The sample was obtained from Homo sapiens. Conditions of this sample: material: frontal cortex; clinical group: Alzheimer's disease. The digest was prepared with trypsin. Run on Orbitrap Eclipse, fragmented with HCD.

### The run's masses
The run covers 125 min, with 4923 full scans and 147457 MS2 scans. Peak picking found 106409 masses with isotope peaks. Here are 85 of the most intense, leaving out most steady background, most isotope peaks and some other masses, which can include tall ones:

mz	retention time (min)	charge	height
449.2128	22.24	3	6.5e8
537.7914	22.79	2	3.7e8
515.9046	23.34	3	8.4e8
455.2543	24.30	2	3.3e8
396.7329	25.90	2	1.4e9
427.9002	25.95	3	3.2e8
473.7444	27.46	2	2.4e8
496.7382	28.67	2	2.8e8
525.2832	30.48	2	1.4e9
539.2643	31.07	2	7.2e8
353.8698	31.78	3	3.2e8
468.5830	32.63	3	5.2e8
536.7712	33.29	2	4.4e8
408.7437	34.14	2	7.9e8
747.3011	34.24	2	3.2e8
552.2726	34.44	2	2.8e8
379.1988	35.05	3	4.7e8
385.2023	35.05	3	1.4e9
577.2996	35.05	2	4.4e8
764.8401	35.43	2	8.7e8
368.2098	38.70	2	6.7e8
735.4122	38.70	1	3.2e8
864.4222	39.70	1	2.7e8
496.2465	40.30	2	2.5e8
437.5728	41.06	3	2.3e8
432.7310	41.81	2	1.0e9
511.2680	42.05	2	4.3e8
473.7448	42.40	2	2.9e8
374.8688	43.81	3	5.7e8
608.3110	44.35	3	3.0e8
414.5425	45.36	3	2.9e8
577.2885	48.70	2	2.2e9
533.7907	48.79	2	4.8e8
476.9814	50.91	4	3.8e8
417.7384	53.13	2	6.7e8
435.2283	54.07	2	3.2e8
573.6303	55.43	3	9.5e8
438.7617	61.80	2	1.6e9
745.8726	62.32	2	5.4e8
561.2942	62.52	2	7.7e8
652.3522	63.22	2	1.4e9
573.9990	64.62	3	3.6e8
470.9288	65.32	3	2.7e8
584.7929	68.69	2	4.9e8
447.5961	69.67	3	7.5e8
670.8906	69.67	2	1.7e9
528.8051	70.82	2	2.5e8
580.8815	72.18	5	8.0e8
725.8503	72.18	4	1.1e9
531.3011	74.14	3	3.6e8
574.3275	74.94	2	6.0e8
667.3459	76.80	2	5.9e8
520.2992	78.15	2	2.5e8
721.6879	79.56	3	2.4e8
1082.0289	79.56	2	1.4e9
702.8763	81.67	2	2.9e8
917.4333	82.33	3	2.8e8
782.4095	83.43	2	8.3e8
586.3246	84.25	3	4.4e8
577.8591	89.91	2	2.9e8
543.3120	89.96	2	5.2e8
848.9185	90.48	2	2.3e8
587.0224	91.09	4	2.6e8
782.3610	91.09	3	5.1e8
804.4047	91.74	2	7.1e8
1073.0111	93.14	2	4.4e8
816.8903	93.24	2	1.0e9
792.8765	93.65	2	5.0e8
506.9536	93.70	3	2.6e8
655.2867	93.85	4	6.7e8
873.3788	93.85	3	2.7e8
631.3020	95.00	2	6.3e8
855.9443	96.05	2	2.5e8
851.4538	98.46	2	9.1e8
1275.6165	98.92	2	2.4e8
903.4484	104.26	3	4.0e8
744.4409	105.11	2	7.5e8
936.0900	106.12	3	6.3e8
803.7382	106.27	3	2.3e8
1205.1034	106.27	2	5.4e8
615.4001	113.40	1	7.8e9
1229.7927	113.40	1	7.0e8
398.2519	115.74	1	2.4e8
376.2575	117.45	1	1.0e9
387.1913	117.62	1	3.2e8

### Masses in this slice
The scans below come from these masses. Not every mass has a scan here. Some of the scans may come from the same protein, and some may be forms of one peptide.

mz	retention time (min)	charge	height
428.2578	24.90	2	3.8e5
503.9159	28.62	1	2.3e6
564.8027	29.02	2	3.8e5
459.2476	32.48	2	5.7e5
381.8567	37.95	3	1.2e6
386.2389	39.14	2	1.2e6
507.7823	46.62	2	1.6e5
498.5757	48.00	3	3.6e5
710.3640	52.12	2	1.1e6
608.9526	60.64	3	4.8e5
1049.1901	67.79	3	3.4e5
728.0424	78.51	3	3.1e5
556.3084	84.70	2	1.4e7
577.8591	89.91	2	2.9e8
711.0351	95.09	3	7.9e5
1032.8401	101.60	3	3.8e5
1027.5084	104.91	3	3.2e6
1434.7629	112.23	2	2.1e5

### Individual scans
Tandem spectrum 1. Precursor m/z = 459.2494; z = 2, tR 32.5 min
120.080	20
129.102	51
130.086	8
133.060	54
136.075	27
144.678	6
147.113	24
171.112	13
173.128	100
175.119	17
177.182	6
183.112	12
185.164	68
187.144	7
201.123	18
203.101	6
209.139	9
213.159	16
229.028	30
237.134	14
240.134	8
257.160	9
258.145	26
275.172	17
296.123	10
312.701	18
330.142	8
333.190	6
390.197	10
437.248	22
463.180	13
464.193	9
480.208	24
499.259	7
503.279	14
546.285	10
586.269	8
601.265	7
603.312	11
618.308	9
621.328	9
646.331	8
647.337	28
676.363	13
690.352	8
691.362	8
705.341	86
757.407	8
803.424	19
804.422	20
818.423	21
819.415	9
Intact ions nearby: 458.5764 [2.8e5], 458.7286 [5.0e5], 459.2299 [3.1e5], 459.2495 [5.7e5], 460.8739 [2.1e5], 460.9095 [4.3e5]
Proposed sequence: VLSDLDQK (prob. 0.99)
From: Tyrosine-protein phosphatase non-receptor type 23 (PTPN23, Q9H3S7)
Assigned peaks: y1-H2O = 129.10; y1-NH3 = 130.09; y1 = 147.11; a2 = 185.16; b2 = 213.16; y2-H2O = 257.16; y2-NH3 = 258.15; y2 = 275.17; y3 = 390.20; y4 = 503.28; y5 = 618.31; y6 = 705.34; y7 = 818.42

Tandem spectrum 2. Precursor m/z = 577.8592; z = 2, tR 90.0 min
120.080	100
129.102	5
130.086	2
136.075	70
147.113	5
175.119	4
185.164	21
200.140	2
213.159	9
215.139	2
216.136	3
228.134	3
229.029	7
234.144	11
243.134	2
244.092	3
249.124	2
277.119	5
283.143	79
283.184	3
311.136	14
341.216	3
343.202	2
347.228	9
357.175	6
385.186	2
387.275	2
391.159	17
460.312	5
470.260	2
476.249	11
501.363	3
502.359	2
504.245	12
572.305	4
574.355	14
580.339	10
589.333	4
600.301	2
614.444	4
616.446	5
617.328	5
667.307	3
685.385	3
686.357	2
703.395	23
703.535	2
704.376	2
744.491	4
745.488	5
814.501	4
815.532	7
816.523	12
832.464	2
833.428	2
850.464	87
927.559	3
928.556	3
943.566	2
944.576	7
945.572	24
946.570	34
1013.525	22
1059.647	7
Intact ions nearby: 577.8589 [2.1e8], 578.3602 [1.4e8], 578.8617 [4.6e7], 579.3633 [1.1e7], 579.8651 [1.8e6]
Proposed sequence: LLNQ(deam)KPLSLK (prob. 0.70)
From: E3 ubiquitin-protein ligase LRSAM1 (LRSAM1, Q6UWE0), if the peptide is right
Assigned peaks: y1-H2O = 129.10; y1-NH3 = 130.09; y1 = 147.11; b3 = 341.22; y3 = 347.23; y4 = 460.31; b4 = 470.26; b5-H2O = 580.34; y7 = 814.50

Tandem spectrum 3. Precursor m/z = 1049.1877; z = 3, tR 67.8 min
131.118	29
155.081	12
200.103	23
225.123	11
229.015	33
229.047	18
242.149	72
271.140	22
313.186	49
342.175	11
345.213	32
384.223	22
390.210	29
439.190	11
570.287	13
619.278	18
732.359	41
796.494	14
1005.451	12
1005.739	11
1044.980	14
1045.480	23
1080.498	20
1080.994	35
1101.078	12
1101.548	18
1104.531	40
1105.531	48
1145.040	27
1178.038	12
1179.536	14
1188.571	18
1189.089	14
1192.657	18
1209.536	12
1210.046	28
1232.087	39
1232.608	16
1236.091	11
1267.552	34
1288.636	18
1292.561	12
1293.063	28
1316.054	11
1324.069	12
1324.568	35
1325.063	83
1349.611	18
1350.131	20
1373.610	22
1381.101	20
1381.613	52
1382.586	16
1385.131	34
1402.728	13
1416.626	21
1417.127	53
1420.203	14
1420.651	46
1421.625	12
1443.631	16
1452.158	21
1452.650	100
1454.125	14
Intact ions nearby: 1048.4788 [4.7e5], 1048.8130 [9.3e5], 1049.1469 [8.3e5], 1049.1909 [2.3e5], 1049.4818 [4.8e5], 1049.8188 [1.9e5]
Proposed sequence: GAAAADLLSSSPESQHGGTQ(deam)SPGGGQPLLQPTK (prob. 0.40) / GAAAADLLSSSPESQ(deam)HGGTQSPGGGQPLLQPTK (prob. 0.40)
Same sequence; the site is what is uncertain.
From: Tyrosine-protein phosphatase non-receptor type 23 (PTPN23, Q9H3S7), if the peptide is right
Assigned peaks, taking the likeliest candidate: b3 = 200.10; b4 = 271.14; b5 = 342.18; y3 = 345.21; b6-H2O = 439.19; b7 = 570.29; y7 = 796.49; b23-H2O^2 = 1045.48; y22^2 = 1101.55; y23^2 = 1145.04; y24^2 = 1188.57; y12 = 1192.66; y25^2 = 1232.09; y26^2 = 1288.64

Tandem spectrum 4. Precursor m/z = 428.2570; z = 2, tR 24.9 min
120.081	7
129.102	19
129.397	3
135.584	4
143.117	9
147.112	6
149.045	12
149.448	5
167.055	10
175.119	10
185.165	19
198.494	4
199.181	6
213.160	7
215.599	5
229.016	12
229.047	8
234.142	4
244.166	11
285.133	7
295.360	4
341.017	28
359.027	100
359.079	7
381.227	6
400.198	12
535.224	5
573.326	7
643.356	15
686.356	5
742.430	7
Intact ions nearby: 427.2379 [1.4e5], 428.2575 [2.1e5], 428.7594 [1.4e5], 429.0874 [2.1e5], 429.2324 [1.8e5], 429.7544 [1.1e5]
Proposed sequence: IVVYHPK (prob. 0.98)
From: DENN domain-containing protein 10 (DENND10, Q8TCE6) (or a close relative)
Assigned peaks: y1-H2O = 129.10; y1 = 147.11; a2 = 185.17; b2 = 213.16; y2 = 244.17; y3 = 381.23; y5 = 643.36; y6 = 742.43

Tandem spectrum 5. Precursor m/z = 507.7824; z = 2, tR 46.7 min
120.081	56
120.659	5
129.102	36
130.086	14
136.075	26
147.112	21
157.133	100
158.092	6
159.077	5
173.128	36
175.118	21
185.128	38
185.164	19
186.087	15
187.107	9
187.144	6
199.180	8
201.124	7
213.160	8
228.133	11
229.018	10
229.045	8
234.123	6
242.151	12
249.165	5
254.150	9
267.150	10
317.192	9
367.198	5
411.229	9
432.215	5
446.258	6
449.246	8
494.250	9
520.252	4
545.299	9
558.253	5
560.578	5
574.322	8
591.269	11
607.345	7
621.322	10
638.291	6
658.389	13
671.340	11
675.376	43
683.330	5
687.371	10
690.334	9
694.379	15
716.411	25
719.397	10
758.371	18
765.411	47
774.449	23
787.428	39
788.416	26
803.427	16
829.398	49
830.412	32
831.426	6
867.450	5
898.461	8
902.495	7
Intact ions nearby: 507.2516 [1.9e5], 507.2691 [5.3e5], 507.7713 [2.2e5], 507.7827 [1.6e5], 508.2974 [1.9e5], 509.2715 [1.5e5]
Proposed sequence: VQELLDAAR (prob. 0.90)
From: E3 ubiquitin-protein ligase LRSAM1 (LRSAM1, Q6UWE0)
Assigned peaks: y1-NH3 = 158.09; y1 = 175.12; b2 = 228.13; y3 = 317.19; y4 = 432.22; y8-H2O^2 = 449.25; y5 = 545.30; y6 = 658.39; y7 = 787.43; y8-NH3 = 898.46

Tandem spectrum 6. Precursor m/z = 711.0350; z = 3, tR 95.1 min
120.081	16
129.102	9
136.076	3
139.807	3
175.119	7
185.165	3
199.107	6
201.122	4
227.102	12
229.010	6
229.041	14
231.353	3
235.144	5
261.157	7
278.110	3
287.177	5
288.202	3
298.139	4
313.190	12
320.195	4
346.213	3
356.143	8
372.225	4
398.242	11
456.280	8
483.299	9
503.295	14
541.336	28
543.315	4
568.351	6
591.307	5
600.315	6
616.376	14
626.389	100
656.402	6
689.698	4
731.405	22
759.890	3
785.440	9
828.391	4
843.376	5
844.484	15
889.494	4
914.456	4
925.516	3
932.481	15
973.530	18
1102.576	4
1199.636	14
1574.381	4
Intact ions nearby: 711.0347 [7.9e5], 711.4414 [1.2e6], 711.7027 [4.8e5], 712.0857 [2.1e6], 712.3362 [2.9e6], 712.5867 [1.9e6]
Proposed sequence: KLDVSIEM(ox)PEELDISQLR (prob. 0.99)
From: Ubiquitin carboxyl-terminal hydrolase 5 (USP5, P45974)
Assigned peaks: y1 = 175.12; y2 = 288.20; internal PEE = 356.14; b4 = 456.28; y4 = 503.30; b5 = 543.32; y10-H2O^2 = 591.31; y10^2 = 600.32; y5 = 616.38; b6 = 656.40; y6 = 731.41; b7 = 785.44; y7 = 844.48; b8-H2O = 914.46; b8 = 932.48; y8 = 973.53; y9 = 1102.58; y10 = 1199.64

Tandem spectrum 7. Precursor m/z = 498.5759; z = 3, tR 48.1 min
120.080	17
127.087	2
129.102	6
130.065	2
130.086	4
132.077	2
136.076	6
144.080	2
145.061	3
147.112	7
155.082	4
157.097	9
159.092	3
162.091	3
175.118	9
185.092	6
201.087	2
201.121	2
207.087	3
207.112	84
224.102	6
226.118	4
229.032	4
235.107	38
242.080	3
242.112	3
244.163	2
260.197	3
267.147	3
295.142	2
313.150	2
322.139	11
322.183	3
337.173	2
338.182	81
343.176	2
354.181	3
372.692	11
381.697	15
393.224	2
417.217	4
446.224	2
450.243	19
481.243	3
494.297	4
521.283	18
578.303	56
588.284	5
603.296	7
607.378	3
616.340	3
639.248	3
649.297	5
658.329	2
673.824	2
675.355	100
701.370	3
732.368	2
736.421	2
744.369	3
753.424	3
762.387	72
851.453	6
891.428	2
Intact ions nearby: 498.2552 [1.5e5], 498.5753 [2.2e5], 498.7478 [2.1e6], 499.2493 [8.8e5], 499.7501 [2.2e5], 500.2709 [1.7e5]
Proposed sequence: FSREELEWQNR (prob. 0.98)
From: E3 ubiquitin-protein ligase LRSAM1 (LRSAM1, Q6UWE0)
Assigned peaks: imm F = 120.08; imm W = 159.09; y1 = 175.12; a2 = 207.11; b2 = 235.11; b6-H2O^2 = 372.69; b6^2 = 381.70; y3 = 417.22; y4 = 603.30; b5 = 649.30; y10^2 = 673.82; b6-H2O = 744.37; b6 = 762.39; b7 = 891.43
Likely interfering peptide: GSDELYAIK (2+), giving b2 = 145.06; y1 = 147.11; y2 = 260.20; y4 = 494.30; y5 = 607.38; y6 = 736.42; y7 = 851.45

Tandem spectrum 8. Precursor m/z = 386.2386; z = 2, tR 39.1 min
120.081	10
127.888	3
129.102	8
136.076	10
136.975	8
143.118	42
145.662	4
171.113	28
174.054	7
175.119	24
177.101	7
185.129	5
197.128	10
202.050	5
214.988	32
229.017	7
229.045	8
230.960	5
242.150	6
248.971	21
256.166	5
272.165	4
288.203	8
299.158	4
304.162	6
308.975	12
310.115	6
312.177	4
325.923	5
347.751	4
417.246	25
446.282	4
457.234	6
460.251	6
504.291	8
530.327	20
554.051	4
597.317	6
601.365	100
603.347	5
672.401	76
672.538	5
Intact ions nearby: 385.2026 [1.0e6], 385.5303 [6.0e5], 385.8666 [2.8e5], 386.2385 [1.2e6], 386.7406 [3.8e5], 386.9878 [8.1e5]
Proposed sequence: VAALLER (prob. 0.99)
From: Tyrosine-protein phosphatase non-receptor type 23 (PTPN23, Q9H3S7)
Assigned peaks: a2 = 143.12; b2 = 171.11; y1 = 175.12; internal AL = 185.13; b3 = 242.15; internal AAL = 256.17; y2 = 304.16; y3 = 417.25; y4 = 530.33; y5 = 601.37; y6 = 672.40

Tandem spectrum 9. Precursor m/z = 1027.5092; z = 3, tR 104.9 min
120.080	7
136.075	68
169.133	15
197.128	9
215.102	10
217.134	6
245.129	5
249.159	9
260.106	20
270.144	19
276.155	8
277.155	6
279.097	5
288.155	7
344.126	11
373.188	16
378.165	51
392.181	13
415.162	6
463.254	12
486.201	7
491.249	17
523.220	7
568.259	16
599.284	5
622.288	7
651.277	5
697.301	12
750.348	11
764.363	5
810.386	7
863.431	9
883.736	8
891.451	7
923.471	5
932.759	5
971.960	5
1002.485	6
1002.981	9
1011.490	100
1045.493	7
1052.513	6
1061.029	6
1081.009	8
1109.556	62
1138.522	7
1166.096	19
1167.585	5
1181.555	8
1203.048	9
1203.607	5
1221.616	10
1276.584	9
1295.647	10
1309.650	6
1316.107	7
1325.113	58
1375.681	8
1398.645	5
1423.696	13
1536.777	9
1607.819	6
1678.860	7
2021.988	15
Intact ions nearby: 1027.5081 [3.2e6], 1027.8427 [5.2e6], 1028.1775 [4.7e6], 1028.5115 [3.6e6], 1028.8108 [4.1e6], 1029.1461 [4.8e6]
Proposed sequence: VDYIMQLPVPMDAALNKEELLEYEEK (prob. 0.99)
From: Ubiquitin carboxyl-terminal hydrolase 5 (USP5, P45974)
Assigned peaks: imm Y = 136.08; internal PV-CO = 169.13; internal PV = 197.13; b2 = 215.10; internal IM = 245.13; internal YI-CO = 249.16; internal MQ = 260.11; y2 = 276.16; internal YI = 277.16; internal DY = 279.10; internal PMD = 344.13; internal IMQ = 373.19; b3 = 378.17; internal DYI = 392.18; internal PMDA = 415.16; a4 = 463.25; internal PMDAA = 486.20; b4 = 491.25; internal DYIM = 523.22; y4 = 568.26; internal PMDAAL = 599.28; b5 = 622.29; y5 = 697.30; b6 = 750.35; y6 = 810.39; b7 = 863.43; y7 = 923.47; y17-H2O^2 = 1002.49; y17-NH3^2 = 1002.98; y17^2 = 1011.49; y8 = 1052.51; y18^2 = 1061.03; y19^2 = 1109.56; y20^2 = 1166.10; y9 = 1181.56; y21-NH3^2 = 1221.62; y22^2 = 1295.65; y10 = 1309.65; y11 = 1423.70; y12 = 1536.78; y13 = 1607.82; y14 = 1678.86; y17 = 2021.99

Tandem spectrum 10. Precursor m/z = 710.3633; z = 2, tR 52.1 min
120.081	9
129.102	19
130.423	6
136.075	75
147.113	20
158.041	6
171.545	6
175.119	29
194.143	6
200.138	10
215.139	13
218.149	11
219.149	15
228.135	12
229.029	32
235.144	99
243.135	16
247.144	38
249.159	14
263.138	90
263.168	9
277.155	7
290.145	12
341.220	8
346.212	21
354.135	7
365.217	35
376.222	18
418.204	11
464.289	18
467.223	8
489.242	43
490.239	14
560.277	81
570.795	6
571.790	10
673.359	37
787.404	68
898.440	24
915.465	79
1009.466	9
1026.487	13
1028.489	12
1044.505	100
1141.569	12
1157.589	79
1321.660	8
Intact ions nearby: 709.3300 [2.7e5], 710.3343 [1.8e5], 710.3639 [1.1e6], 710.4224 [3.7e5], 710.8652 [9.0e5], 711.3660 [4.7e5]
Proposed sequence: VYLEQNLAAQDR (prob. 0.99)
From: Tyrosine-protein phosphatase non-receptor type 23 (PTPN23, Q9H3S7)
Assigned peaks: imm Y = 136.08; y1 = 175.12; internal NL-CO = 200.14; internal LE-CO = 215.14; internal NL = 228.14; a2 = 235.14; internal LE = 243.14; internal YL-CO = 249.16; b2 = 263.14; internal YL = 277.16; y2 = 290.15; b3 = 376.22; y3 = 418.20; y4 = 489.24; y5 = 560.28; y6 = 673.36; y7 = 787.40; y8-NH3 = 898.44; y8 = 915.47; y9-H2O = 1026.49; y9 = 1044.51; y10 = 1157.59

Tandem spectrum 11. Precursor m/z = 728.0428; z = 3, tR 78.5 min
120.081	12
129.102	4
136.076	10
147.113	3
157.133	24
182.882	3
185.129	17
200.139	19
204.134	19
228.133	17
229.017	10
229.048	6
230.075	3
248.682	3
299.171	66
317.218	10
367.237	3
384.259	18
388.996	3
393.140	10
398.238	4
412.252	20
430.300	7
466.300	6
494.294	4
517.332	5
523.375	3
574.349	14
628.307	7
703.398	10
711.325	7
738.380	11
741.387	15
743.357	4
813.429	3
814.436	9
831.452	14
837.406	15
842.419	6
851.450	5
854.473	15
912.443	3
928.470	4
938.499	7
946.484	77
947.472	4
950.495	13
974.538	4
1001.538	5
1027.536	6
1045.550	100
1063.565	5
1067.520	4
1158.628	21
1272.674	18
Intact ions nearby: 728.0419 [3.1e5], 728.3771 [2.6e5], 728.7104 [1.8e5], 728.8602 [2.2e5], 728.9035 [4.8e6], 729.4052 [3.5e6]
Proposed sequence: IRNEDLIFNESLGQGTFTK (prob. 0.90)
From: Tyrosine-protein kinase JAK2 (JAK2, O60674)
Assigned peaks: imm F = 120.08; y1-H2O = 129.10; y1 = 147.11; b5 = 628.31; y7 = 738.38; b6 = 741.39; y8 = 851.45; b7 = 854.47; y9 = 938.50; b8 = 1001.54; y10 = 1067.52
Likely interfering peptide: ALNIVDQEGSLLGK (2+), giving b2 = 185.13; y2 = 204.13; b3 = 299.17; y3 = 317.22; b4 = 412.25; y4 = 430.30; y5 = 517.33; y7 = 703.40; y8 = 831.45; y9 = 946.48; y10 = 1045.55; y11 = 1158.63; y12 = 1272.67

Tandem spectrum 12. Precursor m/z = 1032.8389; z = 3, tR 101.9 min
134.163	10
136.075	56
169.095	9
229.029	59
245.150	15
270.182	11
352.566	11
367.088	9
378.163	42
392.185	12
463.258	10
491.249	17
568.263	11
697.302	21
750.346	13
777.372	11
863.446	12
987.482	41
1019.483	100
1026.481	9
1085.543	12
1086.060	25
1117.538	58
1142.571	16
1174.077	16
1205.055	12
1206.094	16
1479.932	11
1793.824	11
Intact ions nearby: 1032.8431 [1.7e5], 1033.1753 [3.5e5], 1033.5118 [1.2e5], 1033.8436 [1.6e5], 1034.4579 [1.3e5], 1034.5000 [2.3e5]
Against scan 9, the neutral mass is about 15.99 Da heavier. Shared peaks include that scan's b3, b4, b6, y4 and y5. Shifted by that mass, divided by the ion's charge: that scan's y17^2 to 1019.48, y19^2 to 1117.54, y20^2 to 1174.08.
Proposed sequence: VDYIMQLPVPM(ox)DAALNKEELLEYEEK (prob. 0.90)
From: Ubiquitin carboxyl-terminal hydrolase 5 (USP5, P45974)
Assigned peaks: imm Y = 136.08; b3 = 378.16; b4 = 491.25; y4 = 568.26; y5 = 697.30; b6 = 750.35; y17-CH4SO^2 = 987.48; y17^2 = 1019.48; y19-CH4SO^2 = 1085.54; y19^2 = 1117.54; y20^2 = 1174.08

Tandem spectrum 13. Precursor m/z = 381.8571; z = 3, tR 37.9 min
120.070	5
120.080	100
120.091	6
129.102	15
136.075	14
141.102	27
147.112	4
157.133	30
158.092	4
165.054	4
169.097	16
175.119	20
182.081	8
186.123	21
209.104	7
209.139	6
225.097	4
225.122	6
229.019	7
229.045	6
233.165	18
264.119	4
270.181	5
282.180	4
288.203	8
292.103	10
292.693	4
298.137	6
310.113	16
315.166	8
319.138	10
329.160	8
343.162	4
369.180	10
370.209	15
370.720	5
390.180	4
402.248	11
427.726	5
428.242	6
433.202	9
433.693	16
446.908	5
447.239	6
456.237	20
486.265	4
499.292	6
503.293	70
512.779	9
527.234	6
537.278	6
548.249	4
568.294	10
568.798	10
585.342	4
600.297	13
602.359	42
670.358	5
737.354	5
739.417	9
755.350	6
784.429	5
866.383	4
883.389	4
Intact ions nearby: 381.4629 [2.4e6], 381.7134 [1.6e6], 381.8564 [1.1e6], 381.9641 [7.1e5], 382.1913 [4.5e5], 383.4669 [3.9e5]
Proposed sequence: FIQEVHAHY (prob. 0.99)
From: Tyrosine-protein phosphatase non-receptor type 23 (PTPN23, Q9H3S7)
Assigned peaks: imm F = 120.08; imm Y = 136.08; y1 = 182.08; a2 = 233.17; y4^2 = 264.12; y2 = 319.14; b6-NH3^2 = 369.18; y3 = 390.18; y7-H2O^2 = 433.20; y7-NH3^2 = 433.69; y4 = 527.23; b5-NH3 = 600.30; b6-NH3 = 737.35; y6 = 755.35; y7-NH3 = 866.38; y7 = 883.39

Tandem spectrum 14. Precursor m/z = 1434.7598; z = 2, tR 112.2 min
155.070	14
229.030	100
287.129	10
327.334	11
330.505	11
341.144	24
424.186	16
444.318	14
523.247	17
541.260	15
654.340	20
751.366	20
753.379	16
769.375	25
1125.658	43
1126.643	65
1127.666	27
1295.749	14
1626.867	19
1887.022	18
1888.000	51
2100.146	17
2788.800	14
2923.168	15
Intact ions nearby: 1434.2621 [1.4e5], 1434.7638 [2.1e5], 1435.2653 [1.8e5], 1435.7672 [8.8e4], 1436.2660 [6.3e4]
Proposed sequence: DIPDGATVLVGGFGLC(cam)GIPEN(deam)LIDALLK (prob. 0.30)
From: Succinyl-CoA:3-ketoacid coenzyme A transferase 1, mitochondrial (OXCT1, P55809), if the peptide is right
Assigned peaks: internal PDGA = 341.14; y4 = 444.32; internal PDGATV = 541.26; b8-H2O = 751.37; b8 = 769.38; y10 = 1126.64; y15 = 1626.87; y18 = 1888.00; y20 = 2100.15

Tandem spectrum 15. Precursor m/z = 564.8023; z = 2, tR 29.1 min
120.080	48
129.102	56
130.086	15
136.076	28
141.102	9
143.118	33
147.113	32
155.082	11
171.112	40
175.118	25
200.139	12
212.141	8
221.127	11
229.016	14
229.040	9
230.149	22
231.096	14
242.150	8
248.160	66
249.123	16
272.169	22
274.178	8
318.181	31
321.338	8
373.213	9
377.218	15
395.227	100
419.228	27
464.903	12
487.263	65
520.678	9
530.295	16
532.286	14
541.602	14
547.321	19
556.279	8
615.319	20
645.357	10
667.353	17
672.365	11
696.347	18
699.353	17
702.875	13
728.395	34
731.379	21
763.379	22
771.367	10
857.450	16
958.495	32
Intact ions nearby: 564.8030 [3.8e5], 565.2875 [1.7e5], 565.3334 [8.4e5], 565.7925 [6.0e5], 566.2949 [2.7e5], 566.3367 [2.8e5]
Proposed sequence: VATELQPSQR (prob. 0.99)
From: Tensin-2 (TNS2, Q63HR2)
Assigned peaks: a2 = 143.12; b2 = 171.11; y1 = 175.12; y4 = 487.26; y5 = 615.32; y6 = 728.40; y7 = 857.45; y8 = 958.50

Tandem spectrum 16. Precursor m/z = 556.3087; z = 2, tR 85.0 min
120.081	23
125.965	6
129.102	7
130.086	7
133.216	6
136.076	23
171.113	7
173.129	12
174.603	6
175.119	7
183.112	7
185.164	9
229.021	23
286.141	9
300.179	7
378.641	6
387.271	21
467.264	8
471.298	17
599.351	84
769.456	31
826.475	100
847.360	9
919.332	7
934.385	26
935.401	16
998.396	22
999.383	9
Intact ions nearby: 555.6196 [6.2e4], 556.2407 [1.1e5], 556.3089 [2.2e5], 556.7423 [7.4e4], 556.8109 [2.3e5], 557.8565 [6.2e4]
Proposed sequence: DGLGGLPDIVR (prob. 0.99)
From: Ubiquitin carboxyl-terminal hydrolase 5 (USP5, P45974)
Assigned peaks: internal GL = 171.11; y1 = 175.12; b3 = 286.14; y5^2 = 300.18; y3 = 387.27; y5 = 599.35; y7 = 769.46; y8 = 826.48

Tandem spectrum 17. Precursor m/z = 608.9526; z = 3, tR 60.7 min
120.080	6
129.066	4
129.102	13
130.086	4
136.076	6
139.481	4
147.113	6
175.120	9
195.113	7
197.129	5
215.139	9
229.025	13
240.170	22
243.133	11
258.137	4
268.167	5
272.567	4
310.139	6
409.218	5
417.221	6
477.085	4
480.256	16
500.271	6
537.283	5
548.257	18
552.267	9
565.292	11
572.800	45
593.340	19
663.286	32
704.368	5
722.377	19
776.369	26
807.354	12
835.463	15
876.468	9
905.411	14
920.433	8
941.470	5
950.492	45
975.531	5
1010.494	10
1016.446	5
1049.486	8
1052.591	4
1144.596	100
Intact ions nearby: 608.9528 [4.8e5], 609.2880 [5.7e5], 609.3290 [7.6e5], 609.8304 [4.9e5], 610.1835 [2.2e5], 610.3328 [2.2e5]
Proposed sequence: TDKTMTELEIDMNQR (prob. 0.99)
From: Ubiquitin carboxyl-terminal hydrolase 5 (USP5, P45974)
Assigned peaks: y1 = 175.12; y3 = 417.22; y4 = 548.26; y5 = 663.29; y6 = 776.37; b7 = 807.35; y7 = 905.41; b8 = 920.43; b9 = 1049.49

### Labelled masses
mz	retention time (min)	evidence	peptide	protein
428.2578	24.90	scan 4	IVVYHPK	DENND10 (or a close relative)
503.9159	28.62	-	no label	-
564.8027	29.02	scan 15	VATELQPSQR	TNS2
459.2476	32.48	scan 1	VLSDLDQK	PTPN23
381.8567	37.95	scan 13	FIQEVHAHY	PTPN23
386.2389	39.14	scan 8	VAALLER	PTPN23
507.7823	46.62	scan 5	VQELLDAAR	LRSAM1
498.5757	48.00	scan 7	FSREELEWQNR	LRSAM1
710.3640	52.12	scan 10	VYLEQNLAAQDR	PTPN23
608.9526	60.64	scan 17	TDKTMTELEIDMNQR	USP5
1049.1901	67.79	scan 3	GAAAADLLSSSPESQHGGTQ(deam)SPGGGQPLLQPTK (only a guess)	PTPN23, if the peptide is right
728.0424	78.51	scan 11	IRNEDLIFNESLGQGTFTK	JAK2
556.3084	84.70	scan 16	DGLGGLPDIVR	USP5
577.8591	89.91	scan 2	LLNQ(deam)KPLSLK (uncertain)	LRSAM1, if the peptide is right
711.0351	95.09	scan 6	KLDVSIEM(ox)PEELDISQLR	USP5
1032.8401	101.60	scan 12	VDYIMQLPVPM(ox)DAALNKEELLEYEEK	USP5
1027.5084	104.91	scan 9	VDYIMQLPVPMDAALNKEELLEYEEK	USP5
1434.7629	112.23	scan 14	DIPDGATVLVGGFGLC(cam)GIPEN(deam)LIDALLK (only a guess)	OXCT1, if the peptide is right

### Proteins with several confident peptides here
- Scans 1, 8, 10 and 13: 4 peptides of Tyrosine-protein phosphatase non-receptor type 23 (PTPN23, Q9H3S7). These scans cover residues 614-625, 643-650, 686-692 and 1370-1378 of its 1636 residues. Scan 3 may belong here too.
- Scans 5 and 7: 2 peptides of E3 ubiquitin-protein ligase LRSAM1 (LRSAM1, Q6UWE0). These scans cover residues 242-252 and 626-634 of its 723 residues. Scan 2 may belong here too.
- Scans 6, 9, 12, 16 and 17: 4 peptides of Ubiquitin carboxyl-terminal hydrolase 5 (USP5, P45974). These scans cover residues 134-144, 289-303, 483-508 and 586-603 of its 858 residues.